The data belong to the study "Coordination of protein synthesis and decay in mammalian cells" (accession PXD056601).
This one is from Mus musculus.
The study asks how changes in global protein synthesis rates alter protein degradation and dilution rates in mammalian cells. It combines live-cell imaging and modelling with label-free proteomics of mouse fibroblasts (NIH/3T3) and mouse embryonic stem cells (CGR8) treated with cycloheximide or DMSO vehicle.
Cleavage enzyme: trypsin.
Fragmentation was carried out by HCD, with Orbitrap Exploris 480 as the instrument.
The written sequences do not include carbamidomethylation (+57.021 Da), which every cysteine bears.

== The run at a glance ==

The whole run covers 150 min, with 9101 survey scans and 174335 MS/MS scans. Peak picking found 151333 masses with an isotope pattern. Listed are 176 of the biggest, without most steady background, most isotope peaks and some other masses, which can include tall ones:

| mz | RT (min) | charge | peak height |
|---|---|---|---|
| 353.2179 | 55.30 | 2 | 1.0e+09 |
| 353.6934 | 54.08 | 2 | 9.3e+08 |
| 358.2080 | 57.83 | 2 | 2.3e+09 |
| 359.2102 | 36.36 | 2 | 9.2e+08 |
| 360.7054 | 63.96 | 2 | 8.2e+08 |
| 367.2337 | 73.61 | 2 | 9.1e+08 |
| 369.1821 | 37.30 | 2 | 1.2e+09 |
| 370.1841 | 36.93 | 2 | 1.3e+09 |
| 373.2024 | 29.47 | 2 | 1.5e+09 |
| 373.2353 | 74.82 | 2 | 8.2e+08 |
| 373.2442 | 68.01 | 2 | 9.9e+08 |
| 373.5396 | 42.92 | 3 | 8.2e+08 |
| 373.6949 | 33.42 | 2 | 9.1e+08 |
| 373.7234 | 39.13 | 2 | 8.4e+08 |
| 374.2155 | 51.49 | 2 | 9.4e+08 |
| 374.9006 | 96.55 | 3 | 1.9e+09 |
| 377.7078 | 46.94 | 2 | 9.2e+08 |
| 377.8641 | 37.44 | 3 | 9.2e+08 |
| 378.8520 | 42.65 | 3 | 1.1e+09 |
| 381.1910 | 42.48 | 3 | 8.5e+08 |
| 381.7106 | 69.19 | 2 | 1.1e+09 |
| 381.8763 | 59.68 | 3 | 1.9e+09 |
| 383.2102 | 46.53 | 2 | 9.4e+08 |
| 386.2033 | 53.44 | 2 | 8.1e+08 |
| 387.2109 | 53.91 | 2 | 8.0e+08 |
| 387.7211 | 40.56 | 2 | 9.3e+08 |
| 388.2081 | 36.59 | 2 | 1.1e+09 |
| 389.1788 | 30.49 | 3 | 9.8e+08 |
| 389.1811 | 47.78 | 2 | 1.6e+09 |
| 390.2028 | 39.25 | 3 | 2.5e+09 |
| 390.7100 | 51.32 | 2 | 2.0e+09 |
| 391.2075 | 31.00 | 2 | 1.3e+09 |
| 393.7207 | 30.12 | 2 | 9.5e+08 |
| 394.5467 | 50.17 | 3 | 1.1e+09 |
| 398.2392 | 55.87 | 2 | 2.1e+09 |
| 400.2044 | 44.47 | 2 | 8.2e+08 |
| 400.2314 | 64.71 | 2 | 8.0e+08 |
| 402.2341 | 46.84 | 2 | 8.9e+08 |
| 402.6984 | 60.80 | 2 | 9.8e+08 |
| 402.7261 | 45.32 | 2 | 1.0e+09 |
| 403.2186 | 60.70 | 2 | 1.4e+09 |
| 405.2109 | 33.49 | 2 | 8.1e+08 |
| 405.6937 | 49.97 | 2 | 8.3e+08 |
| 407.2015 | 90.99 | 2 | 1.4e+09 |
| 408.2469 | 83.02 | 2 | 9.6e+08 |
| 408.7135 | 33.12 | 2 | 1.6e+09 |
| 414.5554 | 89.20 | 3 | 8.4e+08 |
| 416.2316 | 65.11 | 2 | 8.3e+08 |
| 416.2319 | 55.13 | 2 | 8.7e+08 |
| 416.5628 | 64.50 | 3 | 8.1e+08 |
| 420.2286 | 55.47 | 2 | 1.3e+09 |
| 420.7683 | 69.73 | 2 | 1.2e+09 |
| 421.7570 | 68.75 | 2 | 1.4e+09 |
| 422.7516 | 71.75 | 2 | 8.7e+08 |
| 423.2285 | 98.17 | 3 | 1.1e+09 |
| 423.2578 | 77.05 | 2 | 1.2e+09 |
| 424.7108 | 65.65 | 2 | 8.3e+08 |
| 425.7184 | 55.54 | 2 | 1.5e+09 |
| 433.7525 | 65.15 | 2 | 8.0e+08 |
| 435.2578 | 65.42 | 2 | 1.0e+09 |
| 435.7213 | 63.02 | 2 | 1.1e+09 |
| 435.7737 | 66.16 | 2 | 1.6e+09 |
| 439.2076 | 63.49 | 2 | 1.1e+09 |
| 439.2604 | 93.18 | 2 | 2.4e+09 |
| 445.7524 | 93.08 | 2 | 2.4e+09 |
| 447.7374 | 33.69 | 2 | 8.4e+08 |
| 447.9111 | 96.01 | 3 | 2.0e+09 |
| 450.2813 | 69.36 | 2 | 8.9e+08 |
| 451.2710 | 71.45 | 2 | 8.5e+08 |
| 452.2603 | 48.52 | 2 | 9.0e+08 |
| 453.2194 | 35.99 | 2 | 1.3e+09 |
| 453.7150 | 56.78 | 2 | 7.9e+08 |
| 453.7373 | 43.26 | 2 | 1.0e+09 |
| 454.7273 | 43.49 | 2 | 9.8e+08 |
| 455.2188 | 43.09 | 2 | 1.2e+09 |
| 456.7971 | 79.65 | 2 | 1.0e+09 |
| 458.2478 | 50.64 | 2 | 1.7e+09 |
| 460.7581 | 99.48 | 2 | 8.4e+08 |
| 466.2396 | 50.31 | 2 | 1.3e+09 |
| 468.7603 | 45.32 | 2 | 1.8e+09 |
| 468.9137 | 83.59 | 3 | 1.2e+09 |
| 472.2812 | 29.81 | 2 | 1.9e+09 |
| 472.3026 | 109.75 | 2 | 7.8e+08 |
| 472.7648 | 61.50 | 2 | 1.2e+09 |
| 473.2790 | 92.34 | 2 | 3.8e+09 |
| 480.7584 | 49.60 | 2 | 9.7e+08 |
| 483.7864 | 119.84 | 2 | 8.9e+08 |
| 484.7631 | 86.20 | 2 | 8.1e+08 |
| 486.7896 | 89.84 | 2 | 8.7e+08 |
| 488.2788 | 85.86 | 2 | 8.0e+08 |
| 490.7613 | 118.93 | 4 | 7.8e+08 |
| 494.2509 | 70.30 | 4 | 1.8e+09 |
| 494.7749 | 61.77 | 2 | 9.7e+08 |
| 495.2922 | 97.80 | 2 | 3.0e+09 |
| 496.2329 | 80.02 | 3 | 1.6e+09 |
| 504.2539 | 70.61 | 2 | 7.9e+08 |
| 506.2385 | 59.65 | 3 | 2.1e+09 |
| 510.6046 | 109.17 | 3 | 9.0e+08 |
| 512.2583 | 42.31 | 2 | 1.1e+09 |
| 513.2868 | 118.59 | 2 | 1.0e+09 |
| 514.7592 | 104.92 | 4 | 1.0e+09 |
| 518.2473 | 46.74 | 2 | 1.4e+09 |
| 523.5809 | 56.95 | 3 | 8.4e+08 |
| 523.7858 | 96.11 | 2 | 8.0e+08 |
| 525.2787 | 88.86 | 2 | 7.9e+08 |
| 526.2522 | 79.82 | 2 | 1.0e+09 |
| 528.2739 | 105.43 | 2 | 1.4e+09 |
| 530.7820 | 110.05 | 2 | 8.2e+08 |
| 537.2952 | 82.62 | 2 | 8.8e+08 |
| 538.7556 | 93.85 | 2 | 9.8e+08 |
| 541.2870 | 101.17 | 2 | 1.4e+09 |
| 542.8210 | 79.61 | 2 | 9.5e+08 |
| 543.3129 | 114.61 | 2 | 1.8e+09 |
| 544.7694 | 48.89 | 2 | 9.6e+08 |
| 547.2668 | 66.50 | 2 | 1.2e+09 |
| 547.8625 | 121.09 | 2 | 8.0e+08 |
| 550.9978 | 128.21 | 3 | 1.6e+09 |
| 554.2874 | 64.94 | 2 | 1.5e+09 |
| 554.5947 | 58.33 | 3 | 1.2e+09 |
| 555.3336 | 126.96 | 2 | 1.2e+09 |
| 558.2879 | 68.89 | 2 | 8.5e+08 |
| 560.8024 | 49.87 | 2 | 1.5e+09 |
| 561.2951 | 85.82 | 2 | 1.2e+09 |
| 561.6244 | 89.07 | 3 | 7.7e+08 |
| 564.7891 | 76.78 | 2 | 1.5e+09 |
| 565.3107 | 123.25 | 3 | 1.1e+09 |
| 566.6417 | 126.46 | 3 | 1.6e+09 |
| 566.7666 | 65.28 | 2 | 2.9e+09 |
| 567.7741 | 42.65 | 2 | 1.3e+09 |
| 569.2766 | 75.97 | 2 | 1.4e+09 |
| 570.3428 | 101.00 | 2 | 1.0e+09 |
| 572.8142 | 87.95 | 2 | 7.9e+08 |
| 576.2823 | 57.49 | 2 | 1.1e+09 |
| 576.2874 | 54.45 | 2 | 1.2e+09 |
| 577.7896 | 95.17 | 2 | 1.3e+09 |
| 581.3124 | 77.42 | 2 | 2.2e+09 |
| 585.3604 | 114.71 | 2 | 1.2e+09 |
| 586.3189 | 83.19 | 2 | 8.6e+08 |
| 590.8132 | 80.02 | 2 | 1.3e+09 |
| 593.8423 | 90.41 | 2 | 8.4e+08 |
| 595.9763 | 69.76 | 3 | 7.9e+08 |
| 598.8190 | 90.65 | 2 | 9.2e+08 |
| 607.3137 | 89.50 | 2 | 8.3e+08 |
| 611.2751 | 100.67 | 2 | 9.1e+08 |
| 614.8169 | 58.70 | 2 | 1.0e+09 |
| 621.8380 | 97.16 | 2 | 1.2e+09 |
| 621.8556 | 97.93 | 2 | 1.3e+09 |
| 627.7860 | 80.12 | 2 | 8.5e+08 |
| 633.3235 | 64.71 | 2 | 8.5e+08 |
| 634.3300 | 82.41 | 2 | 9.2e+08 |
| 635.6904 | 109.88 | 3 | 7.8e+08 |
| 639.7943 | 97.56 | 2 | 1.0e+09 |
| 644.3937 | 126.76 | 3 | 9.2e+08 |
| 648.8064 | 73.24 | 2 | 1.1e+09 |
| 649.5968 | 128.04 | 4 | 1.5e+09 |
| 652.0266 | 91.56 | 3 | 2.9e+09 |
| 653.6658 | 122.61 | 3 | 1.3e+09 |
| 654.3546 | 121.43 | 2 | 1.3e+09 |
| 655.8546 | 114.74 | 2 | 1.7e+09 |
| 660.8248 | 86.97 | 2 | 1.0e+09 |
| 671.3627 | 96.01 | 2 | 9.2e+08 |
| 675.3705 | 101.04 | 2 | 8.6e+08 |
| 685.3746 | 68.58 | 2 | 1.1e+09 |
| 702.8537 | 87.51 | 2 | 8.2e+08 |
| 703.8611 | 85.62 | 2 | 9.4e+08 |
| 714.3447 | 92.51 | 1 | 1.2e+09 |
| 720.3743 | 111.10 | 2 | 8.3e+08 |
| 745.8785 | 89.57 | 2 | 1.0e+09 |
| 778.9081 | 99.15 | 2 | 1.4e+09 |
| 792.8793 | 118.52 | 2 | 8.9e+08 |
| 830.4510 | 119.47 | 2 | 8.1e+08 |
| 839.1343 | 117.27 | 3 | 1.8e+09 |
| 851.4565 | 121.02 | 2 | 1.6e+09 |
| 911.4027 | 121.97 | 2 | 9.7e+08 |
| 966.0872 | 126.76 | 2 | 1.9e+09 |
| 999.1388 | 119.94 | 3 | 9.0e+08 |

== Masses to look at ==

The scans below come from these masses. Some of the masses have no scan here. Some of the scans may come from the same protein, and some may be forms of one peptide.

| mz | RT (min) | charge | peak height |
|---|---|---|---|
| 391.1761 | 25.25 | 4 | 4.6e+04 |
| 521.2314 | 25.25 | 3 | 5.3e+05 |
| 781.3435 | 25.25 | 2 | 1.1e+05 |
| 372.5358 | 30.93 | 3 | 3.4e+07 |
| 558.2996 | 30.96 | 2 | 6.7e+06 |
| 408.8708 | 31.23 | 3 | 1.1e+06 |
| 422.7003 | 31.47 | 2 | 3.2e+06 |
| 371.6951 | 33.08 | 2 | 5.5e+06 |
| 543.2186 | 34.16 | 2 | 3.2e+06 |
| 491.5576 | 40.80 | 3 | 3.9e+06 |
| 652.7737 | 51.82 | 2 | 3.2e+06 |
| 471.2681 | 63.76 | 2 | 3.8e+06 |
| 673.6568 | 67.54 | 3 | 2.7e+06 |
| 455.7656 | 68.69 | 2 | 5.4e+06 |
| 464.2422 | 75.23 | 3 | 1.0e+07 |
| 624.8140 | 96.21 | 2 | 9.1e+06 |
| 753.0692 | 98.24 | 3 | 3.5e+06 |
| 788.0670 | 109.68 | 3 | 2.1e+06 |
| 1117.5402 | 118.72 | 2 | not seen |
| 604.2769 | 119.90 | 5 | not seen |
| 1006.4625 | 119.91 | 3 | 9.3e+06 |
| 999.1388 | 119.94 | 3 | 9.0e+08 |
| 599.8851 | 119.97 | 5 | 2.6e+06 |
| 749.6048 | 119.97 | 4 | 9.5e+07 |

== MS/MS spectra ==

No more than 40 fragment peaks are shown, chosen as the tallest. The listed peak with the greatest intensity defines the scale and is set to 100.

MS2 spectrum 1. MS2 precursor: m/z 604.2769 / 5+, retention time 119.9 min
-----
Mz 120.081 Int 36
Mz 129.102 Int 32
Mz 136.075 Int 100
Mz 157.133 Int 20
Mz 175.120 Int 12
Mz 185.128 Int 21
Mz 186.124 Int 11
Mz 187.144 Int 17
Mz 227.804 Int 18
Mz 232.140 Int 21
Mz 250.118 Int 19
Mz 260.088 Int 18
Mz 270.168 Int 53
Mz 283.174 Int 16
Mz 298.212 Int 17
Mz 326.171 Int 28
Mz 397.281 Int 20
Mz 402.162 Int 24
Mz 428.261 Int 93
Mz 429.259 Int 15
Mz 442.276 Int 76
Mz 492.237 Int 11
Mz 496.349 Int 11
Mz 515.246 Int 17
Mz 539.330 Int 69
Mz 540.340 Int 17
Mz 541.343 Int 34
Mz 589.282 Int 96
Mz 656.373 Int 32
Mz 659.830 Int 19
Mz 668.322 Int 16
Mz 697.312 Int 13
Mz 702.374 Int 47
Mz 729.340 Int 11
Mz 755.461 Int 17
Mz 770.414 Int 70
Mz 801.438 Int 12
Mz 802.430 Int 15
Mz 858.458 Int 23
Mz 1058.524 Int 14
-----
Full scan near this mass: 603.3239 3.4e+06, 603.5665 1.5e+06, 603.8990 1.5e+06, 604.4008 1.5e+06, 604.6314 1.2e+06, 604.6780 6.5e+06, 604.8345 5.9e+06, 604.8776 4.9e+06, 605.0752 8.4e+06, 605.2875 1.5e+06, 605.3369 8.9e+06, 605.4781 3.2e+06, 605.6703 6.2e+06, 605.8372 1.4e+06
Candidate sequences:
* SGDAAIVDM[Oxidation]VPGKPM[Oxidation]CVESFSDYSPLGR, probability 90%
Ion assignments:
- imm. Y, 136.08
- y4, 442.28
- imm. F, 120.08
- b5, 402.16
- y2, 232.14
- b3, 260.09
- b6, 515.25
- internal PGK, 283.17
- y1, 175.12
- b8, 729.34

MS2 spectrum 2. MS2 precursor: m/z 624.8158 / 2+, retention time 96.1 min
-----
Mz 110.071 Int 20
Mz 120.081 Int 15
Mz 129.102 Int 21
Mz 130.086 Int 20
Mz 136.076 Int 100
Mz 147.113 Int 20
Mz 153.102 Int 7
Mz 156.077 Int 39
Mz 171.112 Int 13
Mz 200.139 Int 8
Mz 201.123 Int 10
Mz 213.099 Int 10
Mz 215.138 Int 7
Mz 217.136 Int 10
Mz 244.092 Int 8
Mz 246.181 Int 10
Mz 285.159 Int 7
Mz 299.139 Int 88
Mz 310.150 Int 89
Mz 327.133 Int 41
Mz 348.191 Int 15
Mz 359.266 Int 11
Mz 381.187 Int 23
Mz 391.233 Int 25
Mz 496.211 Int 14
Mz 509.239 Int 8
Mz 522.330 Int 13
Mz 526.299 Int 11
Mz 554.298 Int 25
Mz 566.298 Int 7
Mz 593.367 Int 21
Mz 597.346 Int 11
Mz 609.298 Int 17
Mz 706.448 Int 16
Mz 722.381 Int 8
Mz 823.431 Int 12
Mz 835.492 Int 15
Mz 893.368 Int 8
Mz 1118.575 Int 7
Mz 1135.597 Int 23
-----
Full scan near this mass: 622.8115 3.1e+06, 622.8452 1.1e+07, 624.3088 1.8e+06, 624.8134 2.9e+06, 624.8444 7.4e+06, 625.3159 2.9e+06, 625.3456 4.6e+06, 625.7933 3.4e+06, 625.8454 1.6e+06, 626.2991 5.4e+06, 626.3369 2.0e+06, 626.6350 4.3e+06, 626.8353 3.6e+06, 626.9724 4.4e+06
Candidate sequences:
* YYVTIIDAPGH, probability 99%
Ion assignments:
- imm. Y, 136.08
- y3, 310.15
- a2, 299.14
- b2, 327.13
- y1, 156.08
- y4, 381.19
- imm. H, 110.07
- y6, 609.30
- y5, 496.21
- y8, 823.43
- internal VT, 201.12
- y2, 213.10
- b4-18, 509.24
- y7, 722.38
- internal TI, 215.14

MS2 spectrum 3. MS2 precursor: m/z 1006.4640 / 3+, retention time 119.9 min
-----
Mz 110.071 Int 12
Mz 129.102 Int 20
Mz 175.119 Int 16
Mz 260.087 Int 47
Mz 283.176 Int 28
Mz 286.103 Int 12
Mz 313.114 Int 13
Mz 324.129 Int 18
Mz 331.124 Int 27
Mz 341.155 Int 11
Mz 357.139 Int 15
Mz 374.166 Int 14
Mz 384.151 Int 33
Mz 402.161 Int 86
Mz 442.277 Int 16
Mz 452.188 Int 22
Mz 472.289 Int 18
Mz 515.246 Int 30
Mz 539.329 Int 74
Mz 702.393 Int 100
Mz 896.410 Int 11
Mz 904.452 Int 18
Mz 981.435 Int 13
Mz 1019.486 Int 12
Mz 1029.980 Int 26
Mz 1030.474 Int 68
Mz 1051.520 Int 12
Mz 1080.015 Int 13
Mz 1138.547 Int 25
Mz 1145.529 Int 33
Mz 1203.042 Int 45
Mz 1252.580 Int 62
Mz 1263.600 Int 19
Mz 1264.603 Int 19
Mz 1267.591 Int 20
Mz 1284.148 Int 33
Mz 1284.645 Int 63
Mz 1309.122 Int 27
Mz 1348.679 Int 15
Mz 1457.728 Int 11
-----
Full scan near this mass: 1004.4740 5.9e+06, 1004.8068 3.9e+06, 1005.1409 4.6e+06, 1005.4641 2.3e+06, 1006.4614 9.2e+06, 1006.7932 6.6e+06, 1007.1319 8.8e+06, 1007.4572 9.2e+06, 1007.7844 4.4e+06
Same neutral mass as scan 1, at another charge and at about the same time. The peaks in common include scan 1's b3, b5, b6, y1 and y4.
Candidate sequences:
* SGDAAIVDM[Oxidation]VPGKPM[Oxidation]CVESFSDYSPLGR, probability 55%
Ion assignments:
- b5, 402.16
- b3, 260.09
- b5-18, 384.15
- b6, 515.25
- internal PGK, 283.18
- b4, 331.12
- y1, 175.12
- y4, 442.28
- a5, 374.17
- b4-18, 313.11

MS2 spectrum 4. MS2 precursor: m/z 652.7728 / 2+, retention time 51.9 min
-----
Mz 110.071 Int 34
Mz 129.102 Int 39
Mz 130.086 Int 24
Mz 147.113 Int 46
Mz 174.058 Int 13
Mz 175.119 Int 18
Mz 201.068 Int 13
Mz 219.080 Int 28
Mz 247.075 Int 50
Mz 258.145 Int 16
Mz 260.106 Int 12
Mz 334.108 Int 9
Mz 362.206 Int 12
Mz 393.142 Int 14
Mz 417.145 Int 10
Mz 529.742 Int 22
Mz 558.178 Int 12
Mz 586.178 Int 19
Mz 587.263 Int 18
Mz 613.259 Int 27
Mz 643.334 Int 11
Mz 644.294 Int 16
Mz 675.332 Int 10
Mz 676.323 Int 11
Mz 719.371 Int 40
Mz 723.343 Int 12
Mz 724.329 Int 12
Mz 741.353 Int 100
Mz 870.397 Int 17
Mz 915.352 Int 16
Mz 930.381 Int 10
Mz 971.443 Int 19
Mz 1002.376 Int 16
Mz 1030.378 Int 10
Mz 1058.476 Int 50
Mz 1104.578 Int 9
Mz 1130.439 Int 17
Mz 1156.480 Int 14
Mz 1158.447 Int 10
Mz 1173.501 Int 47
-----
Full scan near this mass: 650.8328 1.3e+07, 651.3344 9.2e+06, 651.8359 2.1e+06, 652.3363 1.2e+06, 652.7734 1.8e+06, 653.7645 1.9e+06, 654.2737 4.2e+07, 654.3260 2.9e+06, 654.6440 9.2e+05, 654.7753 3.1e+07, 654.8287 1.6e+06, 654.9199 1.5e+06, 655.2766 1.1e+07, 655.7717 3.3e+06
Candidate sequences:
* MDSTEPPYSQK with a sodium ion in place of a proton (+21.982 Da) (unlocalised), probability 90%
Ion assignments:
- y9, 1058.48
- b2, 247.08
- y10, 1173.50
- y1, 147.11
- y6, 719.37
- y1-18, 129.10
- a2, 219.08
- y1-17, 130.09
- y9^2+, 529.74
- b5, 586.18
- y8, 971.44
- y7, 870.40
- a10, 1130.44
- y2-17, 258.15
- y10-17, 1156.48
- y3, 362.21
- b9, 1030.38
- b4-18, 417.15
- b10, 1158.45
- b3, 334.11

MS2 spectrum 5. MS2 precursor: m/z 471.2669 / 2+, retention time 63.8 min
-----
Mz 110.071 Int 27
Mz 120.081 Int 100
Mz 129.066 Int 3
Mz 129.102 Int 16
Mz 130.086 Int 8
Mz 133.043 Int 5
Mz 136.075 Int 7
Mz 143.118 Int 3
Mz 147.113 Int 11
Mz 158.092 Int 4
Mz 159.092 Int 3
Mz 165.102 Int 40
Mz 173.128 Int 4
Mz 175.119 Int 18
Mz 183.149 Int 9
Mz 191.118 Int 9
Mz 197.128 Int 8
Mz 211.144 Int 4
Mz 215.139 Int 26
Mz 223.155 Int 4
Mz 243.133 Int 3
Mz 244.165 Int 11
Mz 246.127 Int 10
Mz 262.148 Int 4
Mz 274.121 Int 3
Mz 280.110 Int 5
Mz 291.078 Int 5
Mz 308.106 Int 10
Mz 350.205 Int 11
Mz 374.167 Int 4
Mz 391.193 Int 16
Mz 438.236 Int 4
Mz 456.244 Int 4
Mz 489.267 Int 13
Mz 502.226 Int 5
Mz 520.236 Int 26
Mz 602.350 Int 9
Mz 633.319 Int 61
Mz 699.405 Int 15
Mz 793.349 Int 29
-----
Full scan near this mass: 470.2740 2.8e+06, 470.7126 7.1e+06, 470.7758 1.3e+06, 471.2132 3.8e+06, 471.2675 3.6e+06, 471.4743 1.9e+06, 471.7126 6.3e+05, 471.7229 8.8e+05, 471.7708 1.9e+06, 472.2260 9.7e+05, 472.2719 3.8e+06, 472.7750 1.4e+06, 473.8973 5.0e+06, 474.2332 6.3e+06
Candidate sequences:
* EIPLSSAPK, probability 99%
Ion assignments:
- a2, 215.14
- y1-18, 129.10
- y7, 699.41
- y5, 489.27
- y7^2+, 350.21
- y1, 147.11
- y2, 244.17
- y6, 602.35
- y1-17, 130.09
- b2, 243.13

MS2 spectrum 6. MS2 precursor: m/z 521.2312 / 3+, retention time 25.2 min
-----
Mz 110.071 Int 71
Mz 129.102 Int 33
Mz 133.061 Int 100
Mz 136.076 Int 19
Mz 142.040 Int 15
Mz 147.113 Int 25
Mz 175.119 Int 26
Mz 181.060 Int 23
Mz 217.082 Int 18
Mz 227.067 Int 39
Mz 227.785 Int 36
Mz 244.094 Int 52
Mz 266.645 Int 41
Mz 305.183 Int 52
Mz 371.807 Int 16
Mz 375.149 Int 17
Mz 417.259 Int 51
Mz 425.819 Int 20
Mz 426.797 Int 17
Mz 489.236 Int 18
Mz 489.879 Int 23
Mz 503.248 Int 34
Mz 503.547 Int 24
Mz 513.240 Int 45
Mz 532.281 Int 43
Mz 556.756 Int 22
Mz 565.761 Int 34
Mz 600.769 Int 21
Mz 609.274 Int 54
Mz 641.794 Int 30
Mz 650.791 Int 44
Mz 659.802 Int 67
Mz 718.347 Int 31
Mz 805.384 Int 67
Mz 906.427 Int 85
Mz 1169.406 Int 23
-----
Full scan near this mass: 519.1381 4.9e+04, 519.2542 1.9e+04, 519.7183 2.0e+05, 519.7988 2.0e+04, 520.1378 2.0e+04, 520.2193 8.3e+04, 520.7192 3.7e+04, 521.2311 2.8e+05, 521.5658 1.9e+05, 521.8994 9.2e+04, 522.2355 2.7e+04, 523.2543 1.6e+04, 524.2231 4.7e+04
Candidate sequences:
* DQTSSHTSADDKNR, probability 99%
Ion assignments:
- y8, 906.43
- imm. H, 110.07
- y12^2+, 659.80
- y7, 805.38
- y11^2+, 609.27
- b2, 244.09
- y3, 417.26
- y9-18^2+, 513.24
- y12-18^2+, 650.79
- y4, 532.28
- y4^2+, 266.65
- b2-17, 227.07
- y10^2+, 565.76
- y6, 718.35
- y1, 175.12
- y10-18^2+, 556.76
- y11-17^2+, 600.77
- internal TSAD, 375.15

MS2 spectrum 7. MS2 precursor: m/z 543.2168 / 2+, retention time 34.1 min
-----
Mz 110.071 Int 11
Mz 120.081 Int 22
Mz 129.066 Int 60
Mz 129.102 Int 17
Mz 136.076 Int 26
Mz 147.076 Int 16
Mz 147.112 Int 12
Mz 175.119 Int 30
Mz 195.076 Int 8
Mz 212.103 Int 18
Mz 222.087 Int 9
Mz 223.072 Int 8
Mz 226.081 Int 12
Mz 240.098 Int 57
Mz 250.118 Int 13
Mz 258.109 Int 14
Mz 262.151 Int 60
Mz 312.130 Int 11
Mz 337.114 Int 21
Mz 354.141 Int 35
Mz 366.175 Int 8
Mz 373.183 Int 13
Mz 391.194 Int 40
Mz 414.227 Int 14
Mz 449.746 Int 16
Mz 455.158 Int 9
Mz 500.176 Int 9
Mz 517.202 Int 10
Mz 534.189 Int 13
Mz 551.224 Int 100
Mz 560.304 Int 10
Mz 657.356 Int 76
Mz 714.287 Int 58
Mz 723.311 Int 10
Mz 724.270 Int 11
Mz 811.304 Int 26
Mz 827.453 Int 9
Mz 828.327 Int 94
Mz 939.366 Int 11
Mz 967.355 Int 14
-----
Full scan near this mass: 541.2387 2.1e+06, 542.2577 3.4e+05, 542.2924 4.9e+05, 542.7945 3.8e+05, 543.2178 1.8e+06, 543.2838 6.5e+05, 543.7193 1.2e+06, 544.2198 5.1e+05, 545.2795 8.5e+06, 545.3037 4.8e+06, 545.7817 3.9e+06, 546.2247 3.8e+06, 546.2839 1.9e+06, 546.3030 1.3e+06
Candidate sequences:
* EQNYCESR, probability 99%
Ion assignments:
- y4, 551.22
- y6, 828.33
- y2, 262.15
- y5, 714.29
- b2-18, 240.10
- y3, 391.19
- b3-18, 354.14
- y1, 175.12
- imm. Y, 136.08
- y6-17, 811.30
- b2, 258.11
- y3-18, 373.18
- y7-17, 939.37
- b4-18, 517.20

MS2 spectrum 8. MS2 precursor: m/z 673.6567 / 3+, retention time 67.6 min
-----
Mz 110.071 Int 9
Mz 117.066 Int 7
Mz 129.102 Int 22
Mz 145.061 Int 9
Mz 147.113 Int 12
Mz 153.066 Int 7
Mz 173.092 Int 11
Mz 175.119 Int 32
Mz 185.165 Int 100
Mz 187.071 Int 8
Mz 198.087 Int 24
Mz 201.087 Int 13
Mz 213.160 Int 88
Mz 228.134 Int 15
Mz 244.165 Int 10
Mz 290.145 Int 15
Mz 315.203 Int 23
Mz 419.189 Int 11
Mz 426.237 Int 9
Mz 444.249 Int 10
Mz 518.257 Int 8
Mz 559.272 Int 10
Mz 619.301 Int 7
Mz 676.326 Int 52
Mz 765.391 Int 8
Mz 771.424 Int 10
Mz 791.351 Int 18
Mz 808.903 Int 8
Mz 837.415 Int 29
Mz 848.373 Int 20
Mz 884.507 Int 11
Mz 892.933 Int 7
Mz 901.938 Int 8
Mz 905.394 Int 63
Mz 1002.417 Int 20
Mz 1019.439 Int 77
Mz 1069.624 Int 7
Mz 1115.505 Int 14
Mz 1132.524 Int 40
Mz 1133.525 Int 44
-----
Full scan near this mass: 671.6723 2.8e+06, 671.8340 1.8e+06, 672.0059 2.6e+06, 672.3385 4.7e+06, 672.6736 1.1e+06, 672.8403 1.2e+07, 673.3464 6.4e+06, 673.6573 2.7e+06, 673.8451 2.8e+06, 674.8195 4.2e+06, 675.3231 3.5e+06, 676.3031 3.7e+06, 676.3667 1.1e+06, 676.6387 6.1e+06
Candidate sequences:
* GSAEGSSDEEGKLVIDEPAK as its M+1 isotope, probability 99%
Ion assignments:
- y16^2+, 837.42
- b3-18, 198.09
- y3, 315.20
- y1-18, 129.10
- y1, 147.11
- y8, 884.51
- y4, 444.25
- y5, 559.27
- y7, 771.42
- b2, 145.06
- y4-18, 426.24
- y15^2+, 808.90
- y14^2+, 765.39
- y17^2+, 901.94
- y10, 1069.62
- a2, 117.07
- y17-18^2+, 892.93

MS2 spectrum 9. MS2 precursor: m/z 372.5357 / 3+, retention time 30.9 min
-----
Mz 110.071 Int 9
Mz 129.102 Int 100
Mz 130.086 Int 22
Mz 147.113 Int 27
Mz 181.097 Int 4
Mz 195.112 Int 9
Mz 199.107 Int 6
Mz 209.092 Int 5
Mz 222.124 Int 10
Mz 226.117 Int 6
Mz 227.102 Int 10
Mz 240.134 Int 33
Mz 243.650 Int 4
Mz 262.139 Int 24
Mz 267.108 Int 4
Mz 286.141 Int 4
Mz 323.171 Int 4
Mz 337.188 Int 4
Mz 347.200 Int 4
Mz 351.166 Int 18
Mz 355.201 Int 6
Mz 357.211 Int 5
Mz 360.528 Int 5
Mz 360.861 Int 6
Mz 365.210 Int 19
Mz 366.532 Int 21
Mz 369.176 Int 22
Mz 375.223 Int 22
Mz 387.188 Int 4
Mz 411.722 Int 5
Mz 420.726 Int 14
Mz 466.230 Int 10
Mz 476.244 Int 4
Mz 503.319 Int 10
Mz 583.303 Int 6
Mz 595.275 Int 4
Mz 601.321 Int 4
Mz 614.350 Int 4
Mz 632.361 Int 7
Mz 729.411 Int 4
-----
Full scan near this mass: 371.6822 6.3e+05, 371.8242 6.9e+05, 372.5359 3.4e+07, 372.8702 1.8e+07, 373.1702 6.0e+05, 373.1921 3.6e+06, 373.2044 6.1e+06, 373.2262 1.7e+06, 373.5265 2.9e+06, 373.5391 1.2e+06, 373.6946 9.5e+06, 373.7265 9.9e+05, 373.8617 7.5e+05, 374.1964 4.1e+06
Candidate sequences:
* EKEPEKLDK, probability 99%
Ion assignments:
- y1-18, 129.10
- b2-18, 240.13
- y1, 147.11
- y2, 262.14
- b3-18, 369.18
- y1-17, 130.09
- y3, 375.22
- parent-18^3+, 366.53
- y6^2+, 365.21
- y7-18^2+, 420.73
- y4, 503.32
- internal EP, 227.10
- b4-18, 466.23
- y5, 632.36
- internal EP-28, 199.11
- internal PEKLD, 583.30
- y3-18, 357.21
- internal EP-18, 209.09
- b3, 387.19
- y6, 729.41
- y5-18, 614.35
- b8-18^2+, 476.24
- b5-18, 595.28
- y4-17^2+, 243.65

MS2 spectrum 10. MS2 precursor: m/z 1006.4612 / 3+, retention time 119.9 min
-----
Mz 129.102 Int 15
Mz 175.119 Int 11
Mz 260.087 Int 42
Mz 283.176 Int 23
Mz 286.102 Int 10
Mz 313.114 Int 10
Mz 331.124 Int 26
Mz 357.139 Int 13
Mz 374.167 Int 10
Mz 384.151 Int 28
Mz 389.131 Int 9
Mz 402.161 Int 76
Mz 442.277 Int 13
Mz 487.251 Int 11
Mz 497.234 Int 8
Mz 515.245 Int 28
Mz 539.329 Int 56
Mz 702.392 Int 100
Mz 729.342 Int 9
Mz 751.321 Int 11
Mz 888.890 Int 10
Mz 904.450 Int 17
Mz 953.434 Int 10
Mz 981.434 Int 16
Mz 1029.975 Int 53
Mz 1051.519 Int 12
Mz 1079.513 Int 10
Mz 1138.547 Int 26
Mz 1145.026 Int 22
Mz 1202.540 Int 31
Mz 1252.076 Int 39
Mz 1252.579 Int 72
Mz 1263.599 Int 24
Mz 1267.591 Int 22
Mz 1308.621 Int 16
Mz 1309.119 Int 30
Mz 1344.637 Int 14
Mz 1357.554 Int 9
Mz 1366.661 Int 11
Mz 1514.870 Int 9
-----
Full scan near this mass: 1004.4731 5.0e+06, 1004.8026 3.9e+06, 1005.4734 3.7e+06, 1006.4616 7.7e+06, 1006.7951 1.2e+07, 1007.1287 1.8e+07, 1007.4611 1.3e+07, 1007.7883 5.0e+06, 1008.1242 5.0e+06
Candidate sequences:
* SGDAAIVDMVPGKP[Oxidation]M[Oxidation]CVESFSDYSPLGR, probability 35%
* SGDAAIVDMVP[Oxidation]GKPM[Oxidation]CVESFSDYSPLGR, probability 30%
* SGDAAIVDM[Oxidation]VPGKPM[Oxidation]CVESFSDYSPLGR, probability 20%
Ion assignments (first sequence):
- b5, 402.16
- y22^2+ iso1, 1252.58
- y18^2+, 1029.98
- b3, 260.09
- y22^2+, 1252.08
- y21^2+, 1202.54
- y23^2+ iso1, 1309.12
- b6, 515.25
- b5-18, 384.15
- b4, 331.12
- internal PGK, 283.18
- y20^2+, 1145.03
- y17^2+, 981.43
- y23^2+, 1308.62
- y4, 442.28
- y1, 175.12
- a6, 487.25
- a5, 374.17
- y19^2+, 1079.51
- b4-18, 313.11
- y15^2+, 888.89
- b8, 729.34
- b6-18, 497.23

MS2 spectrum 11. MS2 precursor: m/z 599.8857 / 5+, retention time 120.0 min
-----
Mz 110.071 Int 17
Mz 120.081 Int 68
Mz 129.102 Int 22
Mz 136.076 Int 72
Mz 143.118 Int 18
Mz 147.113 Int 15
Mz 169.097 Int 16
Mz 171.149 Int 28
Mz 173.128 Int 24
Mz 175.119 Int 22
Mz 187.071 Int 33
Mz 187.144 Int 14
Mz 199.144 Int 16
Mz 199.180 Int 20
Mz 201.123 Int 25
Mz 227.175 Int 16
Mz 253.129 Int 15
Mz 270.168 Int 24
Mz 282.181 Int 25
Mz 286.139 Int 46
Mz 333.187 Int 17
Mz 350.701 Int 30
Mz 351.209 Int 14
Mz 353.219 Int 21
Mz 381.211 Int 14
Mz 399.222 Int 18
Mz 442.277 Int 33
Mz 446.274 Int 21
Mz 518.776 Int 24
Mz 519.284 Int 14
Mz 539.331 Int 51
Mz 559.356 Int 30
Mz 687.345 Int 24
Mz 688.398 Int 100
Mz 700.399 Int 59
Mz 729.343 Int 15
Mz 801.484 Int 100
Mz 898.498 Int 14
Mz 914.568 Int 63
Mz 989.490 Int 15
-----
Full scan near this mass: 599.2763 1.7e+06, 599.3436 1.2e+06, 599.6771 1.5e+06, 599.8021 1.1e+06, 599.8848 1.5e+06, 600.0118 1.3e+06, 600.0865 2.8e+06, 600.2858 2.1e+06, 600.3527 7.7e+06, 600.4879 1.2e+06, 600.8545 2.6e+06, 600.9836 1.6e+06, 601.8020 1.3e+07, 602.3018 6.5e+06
Candidate sequences:
* SGDAAIVDMVPGKPMCVESFSDYPPLGR, probability 60%
Ion assignments:
- imm. Y, 136.08
- imm. F, 120.08
- y5, 539.33
- y4, 442.28
- y5^2+, 270.17
- y1, 175.12
- internal AIVD, 399.22
- b8, 729.34

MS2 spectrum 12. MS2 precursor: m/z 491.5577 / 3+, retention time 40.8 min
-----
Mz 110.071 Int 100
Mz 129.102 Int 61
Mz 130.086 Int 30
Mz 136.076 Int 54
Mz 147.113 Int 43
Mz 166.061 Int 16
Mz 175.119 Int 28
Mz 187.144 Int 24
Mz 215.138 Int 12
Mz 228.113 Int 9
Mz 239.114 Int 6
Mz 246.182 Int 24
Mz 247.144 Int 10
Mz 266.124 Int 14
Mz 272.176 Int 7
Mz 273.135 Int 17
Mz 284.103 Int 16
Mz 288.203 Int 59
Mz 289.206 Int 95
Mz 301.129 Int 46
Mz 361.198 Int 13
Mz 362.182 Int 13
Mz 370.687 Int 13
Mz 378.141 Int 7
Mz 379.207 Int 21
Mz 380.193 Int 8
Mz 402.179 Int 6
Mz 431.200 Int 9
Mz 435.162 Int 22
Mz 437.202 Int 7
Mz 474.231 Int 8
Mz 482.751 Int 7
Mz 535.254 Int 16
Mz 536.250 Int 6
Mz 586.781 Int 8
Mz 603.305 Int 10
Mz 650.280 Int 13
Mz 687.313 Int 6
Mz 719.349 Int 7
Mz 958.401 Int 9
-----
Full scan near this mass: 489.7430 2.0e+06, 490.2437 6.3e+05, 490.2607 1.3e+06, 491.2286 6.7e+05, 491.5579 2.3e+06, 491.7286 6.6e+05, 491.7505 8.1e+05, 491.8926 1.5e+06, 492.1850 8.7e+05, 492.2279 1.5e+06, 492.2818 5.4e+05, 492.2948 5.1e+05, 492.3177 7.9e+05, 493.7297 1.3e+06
Candidate sequences:
* VGCSSYHEHLQR, probability 50%
* SANEFSETESMLK, probability 15%
Ion assignments (first sequence):
- imm. H, 110.07
- a2, 129.10
- imm. Y, 136.08
- y1, 175.12
- internal HLQ, 379.21
- y8^2+, 535.25
- y10-17^2+, 650.28
- internal EHL-18, 362.18
- internal EHL, 380.19
- y7-18^2+, 482.75
- y11^2+, 687.31

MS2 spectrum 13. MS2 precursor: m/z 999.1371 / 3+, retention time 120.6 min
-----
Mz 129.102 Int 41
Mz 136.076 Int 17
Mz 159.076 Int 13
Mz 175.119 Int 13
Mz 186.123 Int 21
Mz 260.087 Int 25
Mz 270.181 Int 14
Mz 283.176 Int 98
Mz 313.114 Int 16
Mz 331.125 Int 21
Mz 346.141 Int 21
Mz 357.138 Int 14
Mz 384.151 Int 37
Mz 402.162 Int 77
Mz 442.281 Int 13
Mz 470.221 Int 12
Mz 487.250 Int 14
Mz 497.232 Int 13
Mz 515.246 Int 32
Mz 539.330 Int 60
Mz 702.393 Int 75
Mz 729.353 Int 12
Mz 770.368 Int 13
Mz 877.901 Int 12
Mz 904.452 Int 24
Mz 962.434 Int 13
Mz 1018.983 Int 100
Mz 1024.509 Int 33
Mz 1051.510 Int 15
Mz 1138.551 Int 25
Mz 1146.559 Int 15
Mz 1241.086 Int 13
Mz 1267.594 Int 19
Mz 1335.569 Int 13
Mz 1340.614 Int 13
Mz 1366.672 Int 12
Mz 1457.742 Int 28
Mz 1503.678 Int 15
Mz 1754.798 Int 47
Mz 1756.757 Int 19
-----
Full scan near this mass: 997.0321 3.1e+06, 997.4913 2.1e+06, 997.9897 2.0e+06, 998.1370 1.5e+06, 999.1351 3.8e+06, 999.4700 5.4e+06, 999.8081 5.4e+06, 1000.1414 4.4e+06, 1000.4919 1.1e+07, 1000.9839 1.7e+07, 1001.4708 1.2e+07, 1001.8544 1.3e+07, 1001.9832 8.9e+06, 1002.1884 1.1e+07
Candidate sequences:
* SGDAAIVDMVPGKPMCVESFSDYPPLGR, probability 99%
Ion assignments:
- y18^2+, 1018.98
- internal PGK, 283.18
- b5, 402.16
- y6, 702.39
- y5, 539.33
- y15, 1754.80
- b5-18, 384.15
- b6, 515.25
- y10, 1138.55
- b3, 260.09
- y8, 904.45
- internal GK, 186.12
- b4, 331.13
- internal VDM, 346.14
- y11, 1267.59
- imm. Y, 136.08
- b4-18, 313.11
- y9, 1051.51
- a6, 487.25
- b6-18, 497.23
- y1, 175.12
- y22^2+, 1241.09
- y4, 442.28
- y12, 1366.67
- y15^2+, 877.90

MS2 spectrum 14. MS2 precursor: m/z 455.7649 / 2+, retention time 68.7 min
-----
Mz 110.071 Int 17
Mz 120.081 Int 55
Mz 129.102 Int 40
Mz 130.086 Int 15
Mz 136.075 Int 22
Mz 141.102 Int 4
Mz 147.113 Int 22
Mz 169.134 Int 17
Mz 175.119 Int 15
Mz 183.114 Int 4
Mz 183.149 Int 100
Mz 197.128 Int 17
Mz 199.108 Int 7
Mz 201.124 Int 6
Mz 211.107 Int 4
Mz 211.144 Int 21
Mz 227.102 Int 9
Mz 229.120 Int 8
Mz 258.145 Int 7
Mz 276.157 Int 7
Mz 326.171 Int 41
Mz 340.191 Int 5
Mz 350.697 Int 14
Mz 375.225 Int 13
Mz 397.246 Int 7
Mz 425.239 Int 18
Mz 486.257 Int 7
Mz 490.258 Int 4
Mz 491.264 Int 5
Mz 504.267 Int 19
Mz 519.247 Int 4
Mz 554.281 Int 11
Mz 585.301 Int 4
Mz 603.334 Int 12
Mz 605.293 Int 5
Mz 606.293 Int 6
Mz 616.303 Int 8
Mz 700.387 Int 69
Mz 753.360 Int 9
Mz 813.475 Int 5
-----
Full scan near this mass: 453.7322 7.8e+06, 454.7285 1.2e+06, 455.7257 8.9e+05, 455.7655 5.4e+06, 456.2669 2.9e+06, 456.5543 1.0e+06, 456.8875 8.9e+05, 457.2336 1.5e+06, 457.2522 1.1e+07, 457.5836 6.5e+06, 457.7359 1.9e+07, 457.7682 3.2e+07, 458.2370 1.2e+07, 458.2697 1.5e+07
Candidate sequences:
* PLPVEVEK, probability 99%
Ion assignments:
- a2, 183.15
- y6, 700.39
- internal PVE, 326.17
- y1-18, 129.10
- y1, 147.11
- b2, 211.14
- y4, 504.27
- internal PVEV, 425.24
- internal PV, 197.13
- internal PV-28, 169.13
- y1-17, 130.09
- y6^2+, 350.70
- y3, 375.23
- y5, 603.33
- internal PVEVE, 554.28
- internal VE, 229.12
- y2, 276.16
- y2-18, 258.15
- y4-18, 486.26
- internal VE-28, 201.12
- y7, 813.48
- internal VE-18, 211.11

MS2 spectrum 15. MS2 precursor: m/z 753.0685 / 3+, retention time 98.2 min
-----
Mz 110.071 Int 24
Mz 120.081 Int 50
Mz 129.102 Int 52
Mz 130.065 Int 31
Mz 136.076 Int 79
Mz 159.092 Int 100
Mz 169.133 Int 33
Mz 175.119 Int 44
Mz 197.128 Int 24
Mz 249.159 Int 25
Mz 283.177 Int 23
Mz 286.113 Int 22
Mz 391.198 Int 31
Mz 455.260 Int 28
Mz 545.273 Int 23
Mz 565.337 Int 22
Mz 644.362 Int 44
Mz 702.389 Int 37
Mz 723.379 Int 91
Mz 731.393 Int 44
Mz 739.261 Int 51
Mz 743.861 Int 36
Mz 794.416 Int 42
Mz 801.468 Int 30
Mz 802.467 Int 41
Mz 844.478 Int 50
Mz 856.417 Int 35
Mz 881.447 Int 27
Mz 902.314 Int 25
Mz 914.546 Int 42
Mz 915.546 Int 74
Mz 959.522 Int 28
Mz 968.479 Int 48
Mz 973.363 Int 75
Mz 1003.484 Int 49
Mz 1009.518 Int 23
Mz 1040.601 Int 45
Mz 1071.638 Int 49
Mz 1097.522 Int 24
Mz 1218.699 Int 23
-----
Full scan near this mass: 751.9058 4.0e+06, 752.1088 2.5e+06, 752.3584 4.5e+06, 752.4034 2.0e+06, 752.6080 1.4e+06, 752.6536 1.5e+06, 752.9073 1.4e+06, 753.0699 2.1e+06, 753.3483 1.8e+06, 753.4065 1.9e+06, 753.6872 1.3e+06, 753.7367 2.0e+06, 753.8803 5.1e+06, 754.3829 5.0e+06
Candidate sequences:
* EEPPKELPPAEPVLSPLEGTK, probability 60%
Ion assignments:
- y1-18, 129.10
- y8, 844.48
- y10, 1040.60
- y6, 644.36
- y7, 731.39
Likely interfering peptide: YLNIFGESQPNPK (2+), giving b3 391.20, y4 455.26, y8 856.42, y9 1003.48

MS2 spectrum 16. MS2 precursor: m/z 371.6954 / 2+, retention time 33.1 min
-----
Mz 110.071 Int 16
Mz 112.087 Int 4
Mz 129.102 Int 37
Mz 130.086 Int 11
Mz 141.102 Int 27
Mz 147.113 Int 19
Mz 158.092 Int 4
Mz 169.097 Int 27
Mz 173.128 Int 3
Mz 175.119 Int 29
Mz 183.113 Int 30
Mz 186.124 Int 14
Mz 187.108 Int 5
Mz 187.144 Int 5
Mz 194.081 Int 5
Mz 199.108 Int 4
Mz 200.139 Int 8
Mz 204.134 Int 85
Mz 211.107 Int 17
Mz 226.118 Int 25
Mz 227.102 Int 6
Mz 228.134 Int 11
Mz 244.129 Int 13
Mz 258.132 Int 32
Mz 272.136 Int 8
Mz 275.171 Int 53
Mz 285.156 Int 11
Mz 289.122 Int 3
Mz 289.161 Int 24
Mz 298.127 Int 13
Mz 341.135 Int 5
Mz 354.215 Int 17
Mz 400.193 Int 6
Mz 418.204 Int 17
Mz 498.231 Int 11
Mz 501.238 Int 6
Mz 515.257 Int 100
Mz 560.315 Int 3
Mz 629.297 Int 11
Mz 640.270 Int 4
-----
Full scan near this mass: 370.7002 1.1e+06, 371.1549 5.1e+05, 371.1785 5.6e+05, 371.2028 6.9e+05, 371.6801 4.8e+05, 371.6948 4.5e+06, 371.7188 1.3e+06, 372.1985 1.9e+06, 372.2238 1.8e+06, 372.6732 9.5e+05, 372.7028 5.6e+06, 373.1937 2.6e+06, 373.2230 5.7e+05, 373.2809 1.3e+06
Candidate sequences:
* GVAGEPGR, probability 65%
Ion assignments:
- y5, 515.26
- a2, 129.10
- y5^2+, 258.13
- y1, 175.12
- b4, 285.16
- y5-17, 498.23
- b3, 228.13
- a3, 200.14
- y1-17, 158.09
- imm. R-17, 112.09

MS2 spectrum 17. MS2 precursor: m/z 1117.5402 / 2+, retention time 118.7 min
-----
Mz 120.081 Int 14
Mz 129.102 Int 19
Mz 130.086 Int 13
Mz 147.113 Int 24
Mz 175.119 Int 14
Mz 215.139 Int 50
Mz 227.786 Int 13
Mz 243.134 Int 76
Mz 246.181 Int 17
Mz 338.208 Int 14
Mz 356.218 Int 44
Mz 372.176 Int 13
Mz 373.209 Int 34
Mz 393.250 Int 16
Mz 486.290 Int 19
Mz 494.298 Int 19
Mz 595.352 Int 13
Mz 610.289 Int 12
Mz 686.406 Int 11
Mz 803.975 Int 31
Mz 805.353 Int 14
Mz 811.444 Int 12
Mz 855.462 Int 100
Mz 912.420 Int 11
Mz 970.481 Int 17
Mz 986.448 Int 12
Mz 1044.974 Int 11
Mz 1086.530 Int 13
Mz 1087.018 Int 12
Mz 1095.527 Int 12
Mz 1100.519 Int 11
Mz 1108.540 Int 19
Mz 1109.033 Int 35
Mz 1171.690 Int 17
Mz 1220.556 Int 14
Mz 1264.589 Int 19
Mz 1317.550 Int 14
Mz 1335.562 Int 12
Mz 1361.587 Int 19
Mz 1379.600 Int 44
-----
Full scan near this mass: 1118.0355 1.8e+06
Candidate sequences:
* IEEAMDGSETPQLFTVLPEK, probability 90%
Ion assignments:
- b2, 243.13
- a2, 215.14
- parent-17^2+, 1109.03
- y3, 373.21
- y1, 147.11
- parent-18^2+, 1108.54
- y4, 486.29
- y1-18, 129.10
- imm. F, 120.08
- y1-17, 130.09
- b3, 372.18
- y6, 686.41

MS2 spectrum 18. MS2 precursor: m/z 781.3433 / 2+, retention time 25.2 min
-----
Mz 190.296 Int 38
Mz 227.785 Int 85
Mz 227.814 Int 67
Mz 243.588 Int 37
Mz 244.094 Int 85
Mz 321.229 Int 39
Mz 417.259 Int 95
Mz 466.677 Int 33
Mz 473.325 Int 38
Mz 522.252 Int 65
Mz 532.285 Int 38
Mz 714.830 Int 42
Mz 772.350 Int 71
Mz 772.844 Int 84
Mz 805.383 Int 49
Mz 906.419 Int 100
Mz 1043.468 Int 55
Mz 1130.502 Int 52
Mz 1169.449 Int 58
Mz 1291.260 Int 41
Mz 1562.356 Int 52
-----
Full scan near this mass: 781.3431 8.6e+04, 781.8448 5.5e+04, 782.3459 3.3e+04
Same neutral mass as scan 6, at another charge and at about the same time. The peaks in common include scan 6's b2, y3, y4, y7 and y8.
Candidate sequences:
* DQTSSHTSADDKNR, probability 99%
Ion assignments:
- y8, 906.42
- y3, 417.26
- b2, 244.09
- parent-17^2+, 772.84
- parent-18^2+, 772.35
- y9^2+, 522.25
- y9, 1043.47
- y10, 1130.50
- y7, 805.38
- y13-18^2+, 714.83
- y4, 532.29

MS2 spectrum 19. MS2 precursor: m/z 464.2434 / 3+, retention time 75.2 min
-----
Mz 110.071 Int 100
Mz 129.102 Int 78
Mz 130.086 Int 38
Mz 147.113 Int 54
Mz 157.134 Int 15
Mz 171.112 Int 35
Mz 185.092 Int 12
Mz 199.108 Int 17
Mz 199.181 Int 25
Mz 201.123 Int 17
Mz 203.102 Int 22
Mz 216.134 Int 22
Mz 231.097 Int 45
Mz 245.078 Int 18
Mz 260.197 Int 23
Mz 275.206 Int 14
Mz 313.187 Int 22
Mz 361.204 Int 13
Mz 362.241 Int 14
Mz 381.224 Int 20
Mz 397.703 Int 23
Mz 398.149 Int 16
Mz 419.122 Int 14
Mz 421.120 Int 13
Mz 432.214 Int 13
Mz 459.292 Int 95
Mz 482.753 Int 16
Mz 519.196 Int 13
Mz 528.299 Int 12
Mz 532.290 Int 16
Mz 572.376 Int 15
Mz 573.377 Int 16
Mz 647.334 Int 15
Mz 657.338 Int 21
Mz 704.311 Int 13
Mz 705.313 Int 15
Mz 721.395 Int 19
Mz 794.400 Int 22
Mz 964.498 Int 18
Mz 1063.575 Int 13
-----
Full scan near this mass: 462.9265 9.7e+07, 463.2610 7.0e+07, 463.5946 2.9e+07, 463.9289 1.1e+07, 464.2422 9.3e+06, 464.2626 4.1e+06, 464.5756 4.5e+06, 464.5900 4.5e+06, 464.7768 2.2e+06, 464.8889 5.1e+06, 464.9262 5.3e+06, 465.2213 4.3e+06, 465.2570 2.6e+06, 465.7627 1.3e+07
Candidate sequences: none found

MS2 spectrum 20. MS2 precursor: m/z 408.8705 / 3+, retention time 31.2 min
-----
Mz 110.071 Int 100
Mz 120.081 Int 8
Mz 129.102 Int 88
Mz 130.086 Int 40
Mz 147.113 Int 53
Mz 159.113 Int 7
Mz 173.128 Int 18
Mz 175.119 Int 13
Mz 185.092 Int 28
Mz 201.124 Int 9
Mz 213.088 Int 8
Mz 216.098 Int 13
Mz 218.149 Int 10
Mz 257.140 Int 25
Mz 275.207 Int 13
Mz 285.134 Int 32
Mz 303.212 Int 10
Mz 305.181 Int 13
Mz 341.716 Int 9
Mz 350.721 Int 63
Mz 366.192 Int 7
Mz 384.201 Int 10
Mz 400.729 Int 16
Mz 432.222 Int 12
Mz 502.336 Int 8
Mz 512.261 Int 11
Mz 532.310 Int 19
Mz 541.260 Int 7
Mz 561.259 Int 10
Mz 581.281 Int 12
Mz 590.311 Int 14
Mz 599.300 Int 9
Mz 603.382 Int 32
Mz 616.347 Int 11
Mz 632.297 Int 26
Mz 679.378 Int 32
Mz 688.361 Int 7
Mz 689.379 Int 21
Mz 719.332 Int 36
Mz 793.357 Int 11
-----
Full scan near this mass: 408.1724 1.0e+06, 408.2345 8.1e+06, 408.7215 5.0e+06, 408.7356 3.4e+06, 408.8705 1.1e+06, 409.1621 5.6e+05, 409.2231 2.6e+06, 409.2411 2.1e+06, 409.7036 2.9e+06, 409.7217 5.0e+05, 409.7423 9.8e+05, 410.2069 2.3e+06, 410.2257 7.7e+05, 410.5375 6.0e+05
Candidate sequences: none found

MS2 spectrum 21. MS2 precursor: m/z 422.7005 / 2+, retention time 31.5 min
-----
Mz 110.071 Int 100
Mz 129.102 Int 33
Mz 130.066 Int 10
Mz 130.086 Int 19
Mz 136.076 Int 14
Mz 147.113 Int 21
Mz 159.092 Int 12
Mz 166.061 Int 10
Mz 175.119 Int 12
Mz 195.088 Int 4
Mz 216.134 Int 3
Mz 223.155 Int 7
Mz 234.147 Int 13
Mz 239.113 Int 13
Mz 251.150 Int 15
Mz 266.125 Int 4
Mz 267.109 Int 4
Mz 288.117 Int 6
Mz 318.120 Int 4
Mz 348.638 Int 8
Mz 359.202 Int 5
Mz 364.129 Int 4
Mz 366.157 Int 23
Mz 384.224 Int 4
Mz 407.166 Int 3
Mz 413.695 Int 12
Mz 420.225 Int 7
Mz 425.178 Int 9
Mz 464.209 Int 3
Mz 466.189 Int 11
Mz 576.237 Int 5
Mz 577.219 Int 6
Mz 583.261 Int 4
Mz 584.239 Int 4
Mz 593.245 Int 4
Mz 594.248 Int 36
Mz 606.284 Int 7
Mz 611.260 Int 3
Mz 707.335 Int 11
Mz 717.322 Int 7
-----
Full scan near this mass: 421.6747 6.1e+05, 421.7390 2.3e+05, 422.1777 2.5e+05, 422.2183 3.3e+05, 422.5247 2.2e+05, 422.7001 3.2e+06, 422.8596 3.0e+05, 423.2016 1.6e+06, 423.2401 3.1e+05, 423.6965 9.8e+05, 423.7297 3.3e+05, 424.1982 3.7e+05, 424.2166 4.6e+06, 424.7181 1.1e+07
Candidate sequences:
* HTGEWSK, probability 99%
Ion assignments:
- imm. H, 110.07
- y1-18, 129.10
- y1, 147.11
- y1-17, 130.09
- b2, 239.11
- y2, 234.15
- imm. W, 159.09
- parent-18^2+, 413.70
- y6, 707.34
- b4, 425.18
- y5, 606.28
- y3, 420.23
- internal TGE, 288.12
- a5, 583.26
- b5-18, 593.25
- b4-18, 407.17
- y2-18, 216.13
- b5, 611.26

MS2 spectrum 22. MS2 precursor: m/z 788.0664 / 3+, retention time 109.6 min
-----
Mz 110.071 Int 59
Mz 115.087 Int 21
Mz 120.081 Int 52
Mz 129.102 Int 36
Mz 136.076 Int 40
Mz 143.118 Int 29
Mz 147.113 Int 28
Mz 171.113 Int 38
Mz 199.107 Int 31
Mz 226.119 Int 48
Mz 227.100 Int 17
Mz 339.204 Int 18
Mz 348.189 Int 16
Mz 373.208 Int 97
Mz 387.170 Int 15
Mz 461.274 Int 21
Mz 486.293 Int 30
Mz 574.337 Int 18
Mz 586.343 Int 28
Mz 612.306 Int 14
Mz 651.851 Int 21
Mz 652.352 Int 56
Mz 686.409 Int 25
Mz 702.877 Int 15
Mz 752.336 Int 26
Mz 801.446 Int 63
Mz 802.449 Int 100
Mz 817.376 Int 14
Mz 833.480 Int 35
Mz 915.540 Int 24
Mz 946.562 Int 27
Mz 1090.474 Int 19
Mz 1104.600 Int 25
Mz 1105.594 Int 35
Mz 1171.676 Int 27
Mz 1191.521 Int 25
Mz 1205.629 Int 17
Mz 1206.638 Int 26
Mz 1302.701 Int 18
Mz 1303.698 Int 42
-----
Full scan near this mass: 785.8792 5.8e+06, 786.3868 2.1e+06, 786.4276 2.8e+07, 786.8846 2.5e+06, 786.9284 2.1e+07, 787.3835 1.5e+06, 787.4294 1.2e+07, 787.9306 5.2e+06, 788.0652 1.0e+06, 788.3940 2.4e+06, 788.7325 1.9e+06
Compared with scan 17, the neutral mass is about 128.11 Da heavier. The peaks in common include that scan's y1, y3, y4 and y6.
Candidate sequences:
* KIEEAMDGSETPQLFTVLPEK, probability 90%
Ion assignments:
- y3, 373.21
- imm. F, 120.08
- y1-18, 129.10
- y7, 833.48
- y4, 486.29
- y1, 147.11
- y10^2+, 586.34
- y8, 946.56
- y10, 1171.68
- b11, 1191.52
- y6, 686.41
- internal LFTV, 461.27
- b10, 1090.47
- internal PQL, 339.20
- internal FTV, 348.19
- b7, 817.38

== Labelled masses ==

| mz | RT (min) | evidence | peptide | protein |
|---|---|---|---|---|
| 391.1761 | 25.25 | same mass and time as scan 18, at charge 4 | DQTSSHTSADDKNR | Glyr1 |
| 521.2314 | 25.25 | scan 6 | DQTSSHTSADDKNR | Glyr1 |
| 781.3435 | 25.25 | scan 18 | DQTSSHTSADDKNR | Glyr1 |
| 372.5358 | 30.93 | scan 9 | EKEPEKLDK | Sf3b2 |
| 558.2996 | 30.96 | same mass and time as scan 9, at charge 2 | EKEPEKLDK | Sf3b2 |
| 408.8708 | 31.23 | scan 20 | unknown | - |
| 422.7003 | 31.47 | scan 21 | HTGEWSK | Col3a1 |
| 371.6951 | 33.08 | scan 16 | GVAGEPGR (uncertain) | Col3a1, if the peptide is right |
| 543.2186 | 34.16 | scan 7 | EQNYCESR | Get4 |
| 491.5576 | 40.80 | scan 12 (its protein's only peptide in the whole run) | VGCSSYHEHLQR (only a guess) | Map3k4, if the peptide is right (rests on one peptide) |
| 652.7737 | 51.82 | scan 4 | MDSTEPPYSQK with a sodium ion in place of a proton (+21.982 Da); the site is not settled | Eef1a1 |
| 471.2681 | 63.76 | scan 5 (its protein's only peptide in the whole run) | EIPLSSAPK | Sys1 (rests on one peptide) |
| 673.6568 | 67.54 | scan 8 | GSAEGSSDEEGKLVIDEPAK as its M+1 isotope | Hdgf |
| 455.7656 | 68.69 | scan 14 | PLPVEVEK | Hdgf |
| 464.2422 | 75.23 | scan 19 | unknown | - |
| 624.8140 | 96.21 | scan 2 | YYVTIIDAPGH | Eef1a1 |
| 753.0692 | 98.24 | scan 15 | EEPPKELPPAEPVLSPLEGTK (uncertain) | Poldip3, if the peptide is right |
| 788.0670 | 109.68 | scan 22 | KIEEAMDGSETPQLFTVLPEK | Sf3b2 |
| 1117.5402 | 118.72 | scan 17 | IEEAMDGSETPQLFTVLPEK | Sf3b2 |
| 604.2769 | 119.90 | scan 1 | SGDAAIVDM[Oxidation]VPGKPM[Oxidation]CVESFSDYSPLGR | a variant or close relative of Eef1a1 |
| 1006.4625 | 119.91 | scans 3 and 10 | SGDAAIVDM[Oxidation]VPGKPM[Oxidation]CVESFSDYSPLGR (uncertain) | a variant or close relative of Eef1a1, if the peptide is right |
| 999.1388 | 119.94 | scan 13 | SGDAAIVDMVPGKPMCVESFSDYPPLGR | Eef1a1 |
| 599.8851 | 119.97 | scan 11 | SGDAAIVDMVPGKPMCVESFSDYPPLGR (uncertain) | Eef1a1, if the peptide is right |
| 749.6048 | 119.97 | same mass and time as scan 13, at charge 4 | SGDAAIVDMVPGKPMCVESFSDYPPLGR | Eef1a1 |

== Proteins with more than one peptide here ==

- Scans 1, 2, 4, 10 and 13: 4 peptides of Elongation factor 1-alpha 1 (Eef1a1, P10126) or of its close relatives. Scans 3 and 11 may belong here too.
- Scans 8 and 14: 2 peptides of Hepatoma-derived growth factor (Hdgf, P51859). These scans cover residues 127-146 and 190-197 of its 237 residues.
- Scans 9, 17 and 22: 3 peptides of Splicing factor 3B subunit 2 (Sf3b2, Q3UJB0). These scans cover residues 387-395 and 753-773 of its 878 residues.